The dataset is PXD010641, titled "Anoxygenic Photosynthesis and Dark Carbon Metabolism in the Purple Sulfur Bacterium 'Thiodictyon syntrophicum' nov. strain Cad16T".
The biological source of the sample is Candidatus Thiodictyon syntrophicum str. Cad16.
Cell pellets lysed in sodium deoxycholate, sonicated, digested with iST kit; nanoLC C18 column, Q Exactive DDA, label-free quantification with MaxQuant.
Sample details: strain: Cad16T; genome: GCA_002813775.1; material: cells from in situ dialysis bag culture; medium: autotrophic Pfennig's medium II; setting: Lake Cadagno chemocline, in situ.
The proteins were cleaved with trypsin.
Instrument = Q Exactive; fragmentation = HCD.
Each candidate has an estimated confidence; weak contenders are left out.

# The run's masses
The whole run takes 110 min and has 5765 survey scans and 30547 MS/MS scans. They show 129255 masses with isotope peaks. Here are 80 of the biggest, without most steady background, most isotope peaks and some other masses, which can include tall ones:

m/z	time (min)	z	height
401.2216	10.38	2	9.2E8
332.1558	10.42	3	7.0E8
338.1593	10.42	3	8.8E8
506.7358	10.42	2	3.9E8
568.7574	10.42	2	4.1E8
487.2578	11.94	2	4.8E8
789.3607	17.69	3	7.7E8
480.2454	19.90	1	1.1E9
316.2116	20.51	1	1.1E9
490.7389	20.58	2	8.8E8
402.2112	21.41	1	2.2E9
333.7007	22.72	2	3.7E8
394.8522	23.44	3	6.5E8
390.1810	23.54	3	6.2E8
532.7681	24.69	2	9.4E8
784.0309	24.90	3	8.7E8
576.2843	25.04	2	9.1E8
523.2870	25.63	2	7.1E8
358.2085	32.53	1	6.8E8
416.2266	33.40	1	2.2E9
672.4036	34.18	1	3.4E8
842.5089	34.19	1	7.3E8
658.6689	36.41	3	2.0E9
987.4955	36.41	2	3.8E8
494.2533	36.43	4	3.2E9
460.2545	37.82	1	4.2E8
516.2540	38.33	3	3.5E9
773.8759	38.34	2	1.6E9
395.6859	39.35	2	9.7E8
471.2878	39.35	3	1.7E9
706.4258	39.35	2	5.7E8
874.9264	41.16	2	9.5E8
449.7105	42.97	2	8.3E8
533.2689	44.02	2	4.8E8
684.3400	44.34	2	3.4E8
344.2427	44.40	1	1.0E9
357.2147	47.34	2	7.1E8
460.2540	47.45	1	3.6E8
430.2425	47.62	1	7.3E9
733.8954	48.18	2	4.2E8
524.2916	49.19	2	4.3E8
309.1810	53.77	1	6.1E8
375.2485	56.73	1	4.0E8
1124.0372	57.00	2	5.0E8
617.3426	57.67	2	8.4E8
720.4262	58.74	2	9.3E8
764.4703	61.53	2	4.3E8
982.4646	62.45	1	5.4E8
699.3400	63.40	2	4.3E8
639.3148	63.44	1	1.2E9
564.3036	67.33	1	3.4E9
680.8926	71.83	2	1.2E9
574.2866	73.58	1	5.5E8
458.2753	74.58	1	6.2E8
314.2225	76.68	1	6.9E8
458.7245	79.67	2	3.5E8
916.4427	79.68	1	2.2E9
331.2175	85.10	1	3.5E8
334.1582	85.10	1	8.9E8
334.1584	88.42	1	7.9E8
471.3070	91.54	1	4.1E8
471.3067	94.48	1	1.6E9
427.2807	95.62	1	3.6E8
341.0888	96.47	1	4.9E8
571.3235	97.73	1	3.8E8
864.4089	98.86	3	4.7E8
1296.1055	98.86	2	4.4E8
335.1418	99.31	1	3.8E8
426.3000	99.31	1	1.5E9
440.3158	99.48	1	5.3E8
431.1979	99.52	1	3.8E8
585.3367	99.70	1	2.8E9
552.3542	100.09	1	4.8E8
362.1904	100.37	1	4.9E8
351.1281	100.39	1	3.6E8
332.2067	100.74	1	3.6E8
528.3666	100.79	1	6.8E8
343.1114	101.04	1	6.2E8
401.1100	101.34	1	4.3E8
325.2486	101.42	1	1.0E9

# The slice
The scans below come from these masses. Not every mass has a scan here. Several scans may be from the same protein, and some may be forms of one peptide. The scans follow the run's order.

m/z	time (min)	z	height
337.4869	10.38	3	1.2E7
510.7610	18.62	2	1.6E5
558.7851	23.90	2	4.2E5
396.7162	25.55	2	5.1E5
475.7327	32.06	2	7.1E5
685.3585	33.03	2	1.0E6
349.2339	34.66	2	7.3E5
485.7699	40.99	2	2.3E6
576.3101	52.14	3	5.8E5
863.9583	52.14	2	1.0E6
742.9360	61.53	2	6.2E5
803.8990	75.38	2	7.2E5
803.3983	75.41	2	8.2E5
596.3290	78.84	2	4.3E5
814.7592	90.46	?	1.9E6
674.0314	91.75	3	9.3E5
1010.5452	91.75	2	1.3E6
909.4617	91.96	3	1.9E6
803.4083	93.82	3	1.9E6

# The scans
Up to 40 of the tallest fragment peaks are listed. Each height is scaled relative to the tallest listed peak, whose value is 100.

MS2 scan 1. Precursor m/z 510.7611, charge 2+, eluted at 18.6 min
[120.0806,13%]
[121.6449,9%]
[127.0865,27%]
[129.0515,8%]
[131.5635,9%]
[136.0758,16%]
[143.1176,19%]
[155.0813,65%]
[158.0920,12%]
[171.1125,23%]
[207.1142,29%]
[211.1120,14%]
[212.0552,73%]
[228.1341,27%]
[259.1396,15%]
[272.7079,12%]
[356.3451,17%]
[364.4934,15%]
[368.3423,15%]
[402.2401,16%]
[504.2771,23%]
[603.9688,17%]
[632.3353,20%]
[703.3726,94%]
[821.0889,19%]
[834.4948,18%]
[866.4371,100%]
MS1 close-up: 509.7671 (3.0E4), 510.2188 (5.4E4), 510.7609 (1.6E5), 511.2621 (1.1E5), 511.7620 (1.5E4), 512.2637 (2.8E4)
Candidates, best first:
  GPYAQEVTR: 0.99
From: PD-(D/E)XK nuclease superfamily protein (THSYN_20945, A0A2K8UC43, Candidatus Thiodictyon)
Peak annotations:
866.4371  y7
703.3726  y6
155.0813  b2
127.0865  a2
504.2771  y4
632.3353  y5
136.0758  Y immonium
259.1396  y2-NH3
158.0920  y1-NH3

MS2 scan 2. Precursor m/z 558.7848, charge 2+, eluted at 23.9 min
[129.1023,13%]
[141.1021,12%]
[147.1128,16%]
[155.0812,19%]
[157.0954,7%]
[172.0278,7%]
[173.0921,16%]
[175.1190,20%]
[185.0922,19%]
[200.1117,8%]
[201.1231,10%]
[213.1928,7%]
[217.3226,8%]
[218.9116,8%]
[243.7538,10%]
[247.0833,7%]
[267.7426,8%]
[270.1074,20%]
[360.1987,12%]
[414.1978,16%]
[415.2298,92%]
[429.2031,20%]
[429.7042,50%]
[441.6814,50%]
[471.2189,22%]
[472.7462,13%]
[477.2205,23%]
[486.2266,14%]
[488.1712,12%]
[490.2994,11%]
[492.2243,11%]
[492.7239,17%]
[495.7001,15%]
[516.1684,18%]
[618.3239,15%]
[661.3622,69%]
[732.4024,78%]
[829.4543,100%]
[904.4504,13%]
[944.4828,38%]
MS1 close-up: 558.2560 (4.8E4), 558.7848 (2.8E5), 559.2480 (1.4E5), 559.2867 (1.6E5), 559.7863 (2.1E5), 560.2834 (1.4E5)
Candidates, best first:
  ATDPAGNLTTR: 0.99
From: Teneurin-like YD-shell domain-containing protein (THSYN_14970, A0A2K8U976, Candidatus Thiodictyon)
Peak annotations:
829.4543  y8
415.2298  y8++
732.4024  y7
661.3622  y6
944.4828  y9
270.1074  b3-H2O
175.1190  y1
155.0812  b2-H2O
173.0921  b2
472.7462  y9++
490.2994  y4

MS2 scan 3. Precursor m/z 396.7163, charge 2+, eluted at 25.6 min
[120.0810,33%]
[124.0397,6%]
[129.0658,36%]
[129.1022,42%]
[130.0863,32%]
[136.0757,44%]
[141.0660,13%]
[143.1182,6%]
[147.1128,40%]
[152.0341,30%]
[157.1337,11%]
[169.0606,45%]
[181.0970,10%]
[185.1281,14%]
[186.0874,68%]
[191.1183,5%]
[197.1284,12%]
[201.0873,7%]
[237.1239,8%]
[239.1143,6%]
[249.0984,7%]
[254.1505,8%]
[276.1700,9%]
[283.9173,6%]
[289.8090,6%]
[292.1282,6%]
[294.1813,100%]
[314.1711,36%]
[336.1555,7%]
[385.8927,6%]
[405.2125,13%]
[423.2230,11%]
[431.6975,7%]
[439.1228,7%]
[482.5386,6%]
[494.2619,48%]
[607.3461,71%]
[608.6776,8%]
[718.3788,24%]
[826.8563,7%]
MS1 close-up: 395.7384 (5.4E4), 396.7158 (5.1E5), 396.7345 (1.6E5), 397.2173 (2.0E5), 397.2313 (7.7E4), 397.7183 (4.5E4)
Candidates, best first:
  GQLAEFK: 0.99
From: phosphoribulokinase (THSYN_02700, A0A2K8U3I8, Candidatus Thiodictyon)
Peak annotations:
294.1813  y2
607.3461  y5
186.0874  b2
494.2619  y4
169.0606  b2-NH3
129.1022  y1-H2O
147.1128  y1
314.1711  LAE internal
120.0810  F immonium
130.0863  y1-NH3
718.3788  y6-NH3
185.1281  LA internal
405.2125  y3-H2O
423.2230  y3
157.1337  LA-CO internal
276.1700  y2-H2O
201.0873  AE internal

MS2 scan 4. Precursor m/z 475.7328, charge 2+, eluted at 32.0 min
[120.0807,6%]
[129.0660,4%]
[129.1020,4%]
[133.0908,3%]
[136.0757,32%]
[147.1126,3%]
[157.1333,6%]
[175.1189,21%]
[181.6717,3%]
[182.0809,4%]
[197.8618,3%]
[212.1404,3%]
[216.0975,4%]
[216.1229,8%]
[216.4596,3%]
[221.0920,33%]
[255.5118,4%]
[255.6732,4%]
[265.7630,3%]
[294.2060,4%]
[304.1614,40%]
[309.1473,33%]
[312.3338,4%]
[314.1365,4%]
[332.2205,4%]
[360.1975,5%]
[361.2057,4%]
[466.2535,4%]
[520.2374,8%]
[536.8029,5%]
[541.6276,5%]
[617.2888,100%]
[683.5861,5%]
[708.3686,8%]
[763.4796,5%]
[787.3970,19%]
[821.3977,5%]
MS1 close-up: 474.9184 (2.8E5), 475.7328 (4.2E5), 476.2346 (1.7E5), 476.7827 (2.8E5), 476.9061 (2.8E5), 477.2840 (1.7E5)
Candidates, best first:
  YGLPTDER: 0.99
From: Sulfatase (THSYN_06995, A0A2K8U573, Candidatus Thiodictyon)
Peak annotations:
617.2888  y5
304.1614  y2
309.1473  y5++
221.0920  b2
136.0757  Y immonium
175.1189  y1
787.3970  y7
520.2374  y4
314.1365  PTD internal

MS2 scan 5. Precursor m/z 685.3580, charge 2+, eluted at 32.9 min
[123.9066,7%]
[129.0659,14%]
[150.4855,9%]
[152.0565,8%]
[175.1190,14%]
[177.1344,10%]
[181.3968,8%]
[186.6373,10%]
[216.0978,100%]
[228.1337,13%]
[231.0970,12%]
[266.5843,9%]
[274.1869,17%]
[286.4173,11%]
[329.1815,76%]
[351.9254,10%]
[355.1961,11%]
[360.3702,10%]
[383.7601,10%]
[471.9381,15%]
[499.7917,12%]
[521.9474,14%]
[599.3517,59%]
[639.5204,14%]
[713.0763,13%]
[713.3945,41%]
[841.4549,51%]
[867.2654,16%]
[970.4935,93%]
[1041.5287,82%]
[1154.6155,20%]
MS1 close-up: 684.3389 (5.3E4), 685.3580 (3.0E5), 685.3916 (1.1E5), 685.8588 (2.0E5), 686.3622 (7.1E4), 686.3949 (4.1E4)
Candidates, best first:
  TNLAEQNPEVVR: 0.99
From: Sulfatase (THSYN_06995, A0A2K8U573, Candidatus Thiodictyon)
Peak annotations:
216.0978  b2
970.4935  y8
1041.5287  y9
329.1815  b3
599.3517  y5
841.4549  y7
713.3945  y6
1154.6155  y10
274.1869  y2
175.1190  y1
228.1337  NL internal

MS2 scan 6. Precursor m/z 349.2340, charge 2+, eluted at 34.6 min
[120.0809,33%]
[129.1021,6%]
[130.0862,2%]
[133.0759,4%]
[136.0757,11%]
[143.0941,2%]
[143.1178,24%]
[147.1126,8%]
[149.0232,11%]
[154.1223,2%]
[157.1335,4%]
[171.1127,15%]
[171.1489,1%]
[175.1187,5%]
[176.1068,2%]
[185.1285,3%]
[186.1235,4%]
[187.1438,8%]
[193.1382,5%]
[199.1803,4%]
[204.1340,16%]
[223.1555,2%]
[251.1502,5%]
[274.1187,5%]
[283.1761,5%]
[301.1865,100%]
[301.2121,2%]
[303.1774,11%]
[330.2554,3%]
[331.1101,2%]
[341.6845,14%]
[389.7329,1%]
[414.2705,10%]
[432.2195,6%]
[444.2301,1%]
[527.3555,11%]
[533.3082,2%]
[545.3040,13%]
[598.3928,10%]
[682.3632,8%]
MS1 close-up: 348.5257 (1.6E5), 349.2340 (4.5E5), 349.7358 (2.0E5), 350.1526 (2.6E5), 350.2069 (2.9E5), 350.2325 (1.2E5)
Candidates, best first:
  VALLPGK: 0.99
From: Sulfatase (THSYN_06995, A0A2K8U573, Candidatus Thiodictyon)
Peak annotations:
301.1865  y3
143.1178  a2
204.1340  y2
171.1127  b2
527.3555  y5
414.2705  y4
598.3928  y6
147.1126  y1
129.1021  y1-H2O
283.1761  y3-H2O
157.1335  AL-CO internal
186.1235  y2-H2O
185.1285  AL internal
130.0862  y1-NH3

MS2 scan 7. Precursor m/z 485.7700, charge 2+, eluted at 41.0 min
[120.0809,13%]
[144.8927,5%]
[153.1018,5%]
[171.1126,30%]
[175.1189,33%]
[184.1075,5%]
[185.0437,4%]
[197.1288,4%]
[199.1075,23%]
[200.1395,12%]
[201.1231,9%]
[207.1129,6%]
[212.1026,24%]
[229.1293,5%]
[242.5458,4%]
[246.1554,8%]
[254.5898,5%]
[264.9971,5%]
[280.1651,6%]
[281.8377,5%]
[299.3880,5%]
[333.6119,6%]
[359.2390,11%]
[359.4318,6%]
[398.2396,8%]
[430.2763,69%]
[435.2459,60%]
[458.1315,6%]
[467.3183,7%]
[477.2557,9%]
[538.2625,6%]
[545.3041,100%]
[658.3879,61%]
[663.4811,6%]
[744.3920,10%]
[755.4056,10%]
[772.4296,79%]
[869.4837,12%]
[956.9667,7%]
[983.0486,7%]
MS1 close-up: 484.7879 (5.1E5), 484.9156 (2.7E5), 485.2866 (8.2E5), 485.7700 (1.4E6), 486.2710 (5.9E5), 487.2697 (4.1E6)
Candidates, best first:
  TPNIDALAR: 0.99
From: Sulfatase (THSYN_06995, A0A2K8U573, Candidatus Thiodictyon)
Peak annotations:
545.3041  y5
772.4296  y7
430.2763  y4
658.3879  y6
435.2459  y8++
175.1189  y1
171.1126  a2
212.1026  PN internal
199.1075  b2
869.4837  y8
359.2390  y3
755.4056  y7-NH3
477.2557  precursor-NH3++
246.1554  y2
184.1075  PN-CO internal
229.1293  y2-NH3

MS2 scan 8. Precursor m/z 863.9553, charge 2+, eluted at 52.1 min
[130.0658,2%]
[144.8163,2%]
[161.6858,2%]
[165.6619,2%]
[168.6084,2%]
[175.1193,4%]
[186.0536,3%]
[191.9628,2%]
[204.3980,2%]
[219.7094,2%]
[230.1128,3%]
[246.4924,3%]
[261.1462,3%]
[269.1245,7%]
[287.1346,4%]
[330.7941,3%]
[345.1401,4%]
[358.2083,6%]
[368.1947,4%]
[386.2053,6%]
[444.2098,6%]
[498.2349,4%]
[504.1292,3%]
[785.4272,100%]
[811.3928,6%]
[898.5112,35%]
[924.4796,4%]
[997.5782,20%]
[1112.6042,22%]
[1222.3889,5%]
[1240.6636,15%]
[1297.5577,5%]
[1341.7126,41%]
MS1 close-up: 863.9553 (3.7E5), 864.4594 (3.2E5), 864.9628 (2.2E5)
Candidates, best first:
  AASGVTQDVLPASNGALR: 0.99
From: Sulfatase (THSYN_06995, A0A2K8U573, Candidatus Thiodictyon)
Peak annotations:
785.4272  y8
1341.7126  y13
898.5112  y9
1112.6042  y11
997.5782  y10
1240.6636  y12
269.1245  b4-H2O
358.2083  a5
811.3928  b9-H2O
386.2053  b5
444.2098  VTQD internal
345.1401  TQD internal
175.1193  y1
368.1947  b5-H2O
924.4796  b10-H2O
287.1346  b4
230.1128  b3

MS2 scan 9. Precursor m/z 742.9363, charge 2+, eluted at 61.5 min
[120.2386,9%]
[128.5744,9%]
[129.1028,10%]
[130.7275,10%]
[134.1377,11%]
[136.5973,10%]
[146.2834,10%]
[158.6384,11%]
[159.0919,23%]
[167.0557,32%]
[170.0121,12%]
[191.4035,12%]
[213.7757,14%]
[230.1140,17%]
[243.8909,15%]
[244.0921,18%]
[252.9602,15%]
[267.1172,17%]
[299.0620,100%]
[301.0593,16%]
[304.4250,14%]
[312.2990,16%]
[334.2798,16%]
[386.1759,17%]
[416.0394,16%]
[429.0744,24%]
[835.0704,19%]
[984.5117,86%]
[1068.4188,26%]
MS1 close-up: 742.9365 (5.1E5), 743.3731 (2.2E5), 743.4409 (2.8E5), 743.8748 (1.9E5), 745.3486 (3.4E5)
Candidates, best first: no confident match

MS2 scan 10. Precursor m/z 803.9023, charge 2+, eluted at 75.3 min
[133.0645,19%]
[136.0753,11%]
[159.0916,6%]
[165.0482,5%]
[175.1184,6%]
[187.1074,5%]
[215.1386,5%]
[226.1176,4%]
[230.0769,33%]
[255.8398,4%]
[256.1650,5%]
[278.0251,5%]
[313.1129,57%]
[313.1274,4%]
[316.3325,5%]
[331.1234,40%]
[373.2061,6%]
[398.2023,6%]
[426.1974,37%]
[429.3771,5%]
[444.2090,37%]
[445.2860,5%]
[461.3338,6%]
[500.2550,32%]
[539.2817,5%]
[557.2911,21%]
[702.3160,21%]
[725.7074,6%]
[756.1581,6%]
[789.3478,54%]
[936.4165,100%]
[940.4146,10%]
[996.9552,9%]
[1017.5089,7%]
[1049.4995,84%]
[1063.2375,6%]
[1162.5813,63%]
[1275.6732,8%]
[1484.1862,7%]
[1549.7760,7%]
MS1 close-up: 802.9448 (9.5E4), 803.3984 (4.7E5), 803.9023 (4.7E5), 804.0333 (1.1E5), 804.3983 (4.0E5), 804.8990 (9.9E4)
Candidates, best first:
  DNTLIIFSSDNGGPR at M+1: 0.99
From: Sulfatase (THSYN_06995, A0A2K8U573, Candidatus Thiodictyon)
Peak annotations:
936.4165  y9
1049.4995  y10
1162.5813  y11
313.1129  b3-H2O
789.3478  y8
331.1234  b3
444.2090  b4
426.1974  b4-H2O
230.0769  b2
500.2550  y5
702.3160  y7
557.2911  b5
1275.6732  y12
175.1184  y1
539.2817  b5-H2O
215.1386  TL internal

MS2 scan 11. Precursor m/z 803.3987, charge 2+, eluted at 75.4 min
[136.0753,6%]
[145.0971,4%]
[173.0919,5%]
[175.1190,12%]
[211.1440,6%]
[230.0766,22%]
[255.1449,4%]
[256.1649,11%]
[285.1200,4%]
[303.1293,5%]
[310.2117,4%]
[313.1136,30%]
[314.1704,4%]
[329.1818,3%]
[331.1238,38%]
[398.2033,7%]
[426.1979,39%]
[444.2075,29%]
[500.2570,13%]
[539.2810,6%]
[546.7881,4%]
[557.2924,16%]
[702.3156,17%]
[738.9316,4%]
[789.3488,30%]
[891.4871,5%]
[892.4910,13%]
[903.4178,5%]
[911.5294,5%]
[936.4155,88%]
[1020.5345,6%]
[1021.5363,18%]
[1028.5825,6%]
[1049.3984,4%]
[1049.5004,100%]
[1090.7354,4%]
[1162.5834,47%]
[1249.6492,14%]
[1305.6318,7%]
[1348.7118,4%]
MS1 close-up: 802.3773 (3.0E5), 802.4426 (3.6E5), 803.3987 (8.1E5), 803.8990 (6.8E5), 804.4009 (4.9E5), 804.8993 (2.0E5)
Candidates, best first:
  DNTLIIFSSDNGGPR: 0.99
From: Sulfatase (THSYN_06995, A0A2K8U573, Candidatus Thiodictyon)
Peak annotations:
1049.5004  y10
936.4155  y9
1162.5834  y11
426.1979  b4-H2O
331.1238  b3
789.3488  y8
313.1136  b3-H2O
444.2075  b4
230.0766  b2
702.3156  y7
557.2924  b5
500.2570  y5
175.1190  y1
539.2810  b5-H2O
303.1293  a3
255.1449  y2-NH3
329.1818  NTL internal

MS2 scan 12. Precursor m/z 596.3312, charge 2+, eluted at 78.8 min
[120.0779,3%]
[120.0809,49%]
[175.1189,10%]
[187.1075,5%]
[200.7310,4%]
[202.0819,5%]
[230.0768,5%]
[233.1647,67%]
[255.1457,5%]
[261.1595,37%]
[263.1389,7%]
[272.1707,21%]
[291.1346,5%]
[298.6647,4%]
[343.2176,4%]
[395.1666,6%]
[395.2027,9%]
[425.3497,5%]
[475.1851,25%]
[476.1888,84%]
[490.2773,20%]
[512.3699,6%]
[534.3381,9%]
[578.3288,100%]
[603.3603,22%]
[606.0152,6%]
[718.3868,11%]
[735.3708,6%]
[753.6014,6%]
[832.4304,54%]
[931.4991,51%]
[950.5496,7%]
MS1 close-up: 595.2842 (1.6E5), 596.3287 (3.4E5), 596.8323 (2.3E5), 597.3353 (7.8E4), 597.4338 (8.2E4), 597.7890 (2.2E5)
Candidates, best first:
  FLVNDLAFPR: 0.99
From: Teneurin-like YD-shell domain-containing protein (THSYN_14970, A0A2K8U976, Candidatus Thiodictyon)
Peak annotations:
233.1647  a2
832.4304  y7
931.4991  y8
120.0809  F immonium
261.1595  b2
603.3603  y5
272.1707  y2
490.2773  y4
718.3868  y6
175.1189  y1
255.1457  y2-NH3
202.0819  ND-CO internal
230.0768  ND internal

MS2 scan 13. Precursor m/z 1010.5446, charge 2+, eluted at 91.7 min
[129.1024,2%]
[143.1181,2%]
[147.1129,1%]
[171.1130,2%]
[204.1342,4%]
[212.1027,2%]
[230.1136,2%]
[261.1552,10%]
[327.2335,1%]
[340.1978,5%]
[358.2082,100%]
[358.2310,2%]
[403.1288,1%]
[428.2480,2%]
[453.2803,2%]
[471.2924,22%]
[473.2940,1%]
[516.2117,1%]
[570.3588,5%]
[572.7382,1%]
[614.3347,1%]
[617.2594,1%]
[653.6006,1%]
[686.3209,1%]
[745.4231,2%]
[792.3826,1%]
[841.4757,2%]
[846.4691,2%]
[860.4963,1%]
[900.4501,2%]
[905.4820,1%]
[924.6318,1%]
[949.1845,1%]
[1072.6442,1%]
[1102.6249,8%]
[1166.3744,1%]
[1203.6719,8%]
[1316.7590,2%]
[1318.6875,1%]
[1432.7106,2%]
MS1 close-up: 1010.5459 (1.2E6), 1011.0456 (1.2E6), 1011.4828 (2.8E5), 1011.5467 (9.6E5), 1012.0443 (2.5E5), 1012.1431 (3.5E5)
Candidates, best first:
  GLIDGTM[+15.9949]ITGFNTLVIPGGK: 0.99
From: phosphoribulokinase (THSYN_02700, A0A2K8U3I8, Candidatus Thiodictyon)
Peak annotations:
358.2082  y4
471.2924  y5
261.1552  y3
1203.6719  y12
1102.6249  y11
570.3588  y6
340.1978  y4-H2O
204.1342  y2
171.1130  b2
1316.7590  y13
143.1181  a2
212.1027  PGG internal
1432.7106  b14-H2O
129.1024  y1-H2O
428.2480  NTLV internal
900.4501  b9-H2O
147.1129  y1
686.3209  b7-H2O

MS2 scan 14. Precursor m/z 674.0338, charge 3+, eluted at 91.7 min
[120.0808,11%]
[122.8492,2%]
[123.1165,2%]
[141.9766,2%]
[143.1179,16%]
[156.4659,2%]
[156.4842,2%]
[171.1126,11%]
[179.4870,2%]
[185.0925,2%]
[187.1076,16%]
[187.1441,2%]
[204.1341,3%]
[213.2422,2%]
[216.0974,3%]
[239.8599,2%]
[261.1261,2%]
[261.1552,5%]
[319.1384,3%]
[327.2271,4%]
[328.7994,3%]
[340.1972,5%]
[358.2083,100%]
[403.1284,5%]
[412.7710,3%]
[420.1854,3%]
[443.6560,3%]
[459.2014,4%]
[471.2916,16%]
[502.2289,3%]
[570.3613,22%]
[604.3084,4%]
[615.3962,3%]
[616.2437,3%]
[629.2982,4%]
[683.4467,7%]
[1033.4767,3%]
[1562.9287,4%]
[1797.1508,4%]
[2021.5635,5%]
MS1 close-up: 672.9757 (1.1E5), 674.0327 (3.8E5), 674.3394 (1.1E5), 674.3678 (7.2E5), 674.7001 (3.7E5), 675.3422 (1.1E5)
Same neutral mass as scan 13, in a different charge state and at about the same time. Recurring here: that scan's b2, y2, y3, y4, y5 and y6.
Candidates, best first:
  GLIDGTM[+15.9949]ITGFNTLVIPGGK: 0.90
From: phosphoribulokinase (THSYN_02700, A0A2K8U3I8, Candidatus Thiodictyon)
Peak annotations:
358.2083  y4
570.3613  y6
471.2916  y5
143.1179  a2
187.1076  y2-NH3
171.1126  b2
120.0808  F immonium
683.4467  y7
340.1972  y4-H2O
261.1552  y3
204.1341  y2
420.1854  TGFN internal
216.0974  NT internal
319.1384  GFN internal
261.1261  M[+15.9949]I internal

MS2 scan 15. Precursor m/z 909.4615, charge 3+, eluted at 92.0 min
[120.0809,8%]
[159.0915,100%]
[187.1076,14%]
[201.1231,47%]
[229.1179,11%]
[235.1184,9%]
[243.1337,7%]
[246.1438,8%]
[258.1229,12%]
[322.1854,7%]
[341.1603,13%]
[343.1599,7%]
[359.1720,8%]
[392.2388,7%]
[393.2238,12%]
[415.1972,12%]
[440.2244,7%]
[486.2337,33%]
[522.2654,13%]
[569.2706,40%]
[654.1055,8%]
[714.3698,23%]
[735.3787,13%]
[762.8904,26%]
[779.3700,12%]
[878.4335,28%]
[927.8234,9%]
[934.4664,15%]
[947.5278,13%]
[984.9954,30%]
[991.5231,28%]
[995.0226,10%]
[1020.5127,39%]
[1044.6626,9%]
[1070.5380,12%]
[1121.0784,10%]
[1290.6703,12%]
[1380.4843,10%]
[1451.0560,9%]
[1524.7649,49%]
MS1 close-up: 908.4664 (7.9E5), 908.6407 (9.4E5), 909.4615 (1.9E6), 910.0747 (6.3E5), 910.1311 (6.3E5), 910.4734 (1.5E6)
Candidates, best first:
  DIWATVATGQASPHDDILVNVEAFR at M+1: 0.99
From: Sulfatase (THSYN_06995, A0A2K8U573, Candidatus Thiodictyon)
Peak annotations:
159.0915  W immonium
1524.7649  y13
201.1231  a2
569.2706  b5-H2O
1020.5127  y19++
486.2337  b4
984.9954  y18++
762.8904  y13++
714.3698  y12++
934.4664  y17++
947.5278  y8
522.2654  y4
735.3787  y6
341.1603  WAT-H2O internal
1290.6703  y11
415.1972  b3
258.1229  WA internal
393.2238  y3
229.1179  b2
235.1184  PH internal
359.1720  WAT internal
120.0809  F immonium
343.1599  NVE internal
322.1854  y2

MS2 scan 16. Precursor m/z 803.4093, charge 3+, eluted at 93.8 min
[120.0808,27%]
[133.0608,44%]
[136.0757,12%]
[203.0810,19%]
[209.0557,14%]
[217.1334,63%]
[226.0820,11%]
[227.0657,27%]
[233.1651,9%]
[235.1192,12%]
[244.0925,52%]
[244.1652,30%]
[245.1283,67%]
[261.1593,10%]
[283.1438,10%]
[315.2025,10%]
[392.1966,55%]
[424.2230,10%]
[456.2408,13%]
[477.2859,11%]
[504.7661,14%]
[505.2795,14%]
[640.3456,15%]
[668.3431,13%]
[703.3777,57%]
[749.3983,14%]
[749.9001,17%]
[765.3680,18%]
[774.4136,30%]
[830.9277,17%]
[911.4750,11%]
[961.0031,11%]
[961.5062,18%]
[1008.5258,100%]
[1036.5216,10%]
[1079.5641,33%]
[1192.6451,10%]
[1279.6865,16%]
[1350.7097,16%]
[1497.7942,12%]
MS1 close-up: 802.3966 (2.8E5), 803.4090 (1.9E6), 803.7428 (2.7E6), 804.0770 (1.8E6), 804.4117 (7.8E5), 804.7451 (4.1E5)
Candidates, best first:
  DQPFFLYFASLAPHAPYQAPK: 0.99
From: Sulfatase (THSYN_06995, A0A2K8U573, Candidatus Thiodictyon)
Peak annotations:
1008.5258  y9
245.1283  PF internal
217.1334  PF-CO internal
703.3777  y6
392.1966  PFF internal
244.0925  b2
1079.5641  y10
244.1652  y2
774.4136  y7
120.0808  F immonium
227.0657  b2-NH3
961.5062  y17++ isotope
749.9001  y14++ isotope
830.9277  y15++
1350.7097  y13
1279.6865  y12
640.3456  y12++
505.2795  PFFL internal
749.3983  y14++
504.7661  y9++
456.2408  y8++
668.3431  PFFLY internal
136.0757  Y immonium
235.1192  PH internal
1497.7942  y14
911.4750  y8
226.0820  b2-H2O
961.0031  y17++
1192.6451  y11
315.2025  y3
261.1593  FL internal
424.2230  FLY internal
233.1651  FL-CO internal

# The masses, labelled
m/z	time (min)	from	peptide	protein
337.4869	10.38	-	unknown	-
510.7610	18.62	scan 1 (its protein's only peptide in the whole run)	GPYAQEVTR	PD-(D/E)XK nuclease superfamily protein (A0A2K8UC43) (rests on one peptide)
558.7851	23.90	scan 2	ATDPAGNLTTR	Teneurin-like YD-shell domain-containing protein (A0A2K8U976)
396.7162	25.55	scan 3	GQLAEFK	phosphoribulokinase (A0A2K8U3I8)
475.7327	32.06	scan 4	YGLPTDER	Sulfatase (A0A2K8U573)
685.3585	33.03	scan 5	TNLAEQNPEVVR	Sulfatase (A0A2K8U573)
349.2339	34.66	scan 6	VALLPGK	Sulfatase (A0A2K8U573)
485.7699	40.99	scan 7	TPNIDALAR	Sulfatase (A0A2K8U573)
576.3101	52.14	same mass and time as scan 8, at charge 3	AASGVTQDVLPASNGALR	Sulfatase (A0A2K8U573)
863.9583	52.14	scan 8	AASGVTQDVLPASNGALR	Sulfatase (A0A2K8U573)
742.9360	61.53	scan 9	unknown	-
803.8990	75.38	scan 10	DNTLIIFSSDNGGPR at M+1	Sulfatase (A0A2K8U573)
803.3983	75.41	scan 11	DNTLIIFSSDNGGPR	Sulfatase (A0A2K8U573)
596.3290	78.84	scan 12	FLVNDLAFPR	Teneurin-like YD-shell domain-containing protein (A0A2K8U976)
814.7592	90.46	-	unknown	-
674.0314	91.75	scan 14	GLIDGTM[+15.9949]ITGFNTLVIPGGK	phosphoribulokinase (A0A2K8U3I8)
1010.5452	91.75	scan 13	GLIDGTM[+15.9949]ITGFNTLVIPGGK	phosphoribulokinase (A0A2K8U3I8)
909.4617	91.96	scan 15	DIWATVATGQASPHDDILVNVEAFR at M+1	Sulfatase (A0A2K8U573)
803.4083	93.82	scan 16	DQPFFLYFASLAPHAPYQAPK	Sulfatase (A0A2K8U573)

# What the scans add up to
- Scans 2 and 12: 2 peptides of Teneurin-like YD-shell domain-containing protein (THSYN_14970, A0A2K8U976, Candidatus Thiodictyon). These scans cover residues 411-420 and 671-681 of its 2338 residues.
- Scans 3, 13 and 14: 2 peptides of phosphoribulokinase (THSYN_02700, A0A2K8U3I8, Candidatus Thiodictyon). These scans cover residues 249-268 and 289-295 of its 296 residues.
- Scans 4, 5, 6, 7, 8, 10, 11, 15 and 16: 8 peptides of Sulfatase (THSYN_06995, A0A2K8U573, Candidatus Thiodictyon). These scans cover residues 61-69, 112-119, 209-229, 272-286, 301-318, 378-402, 415-421 and 435-446 of its 501 residues.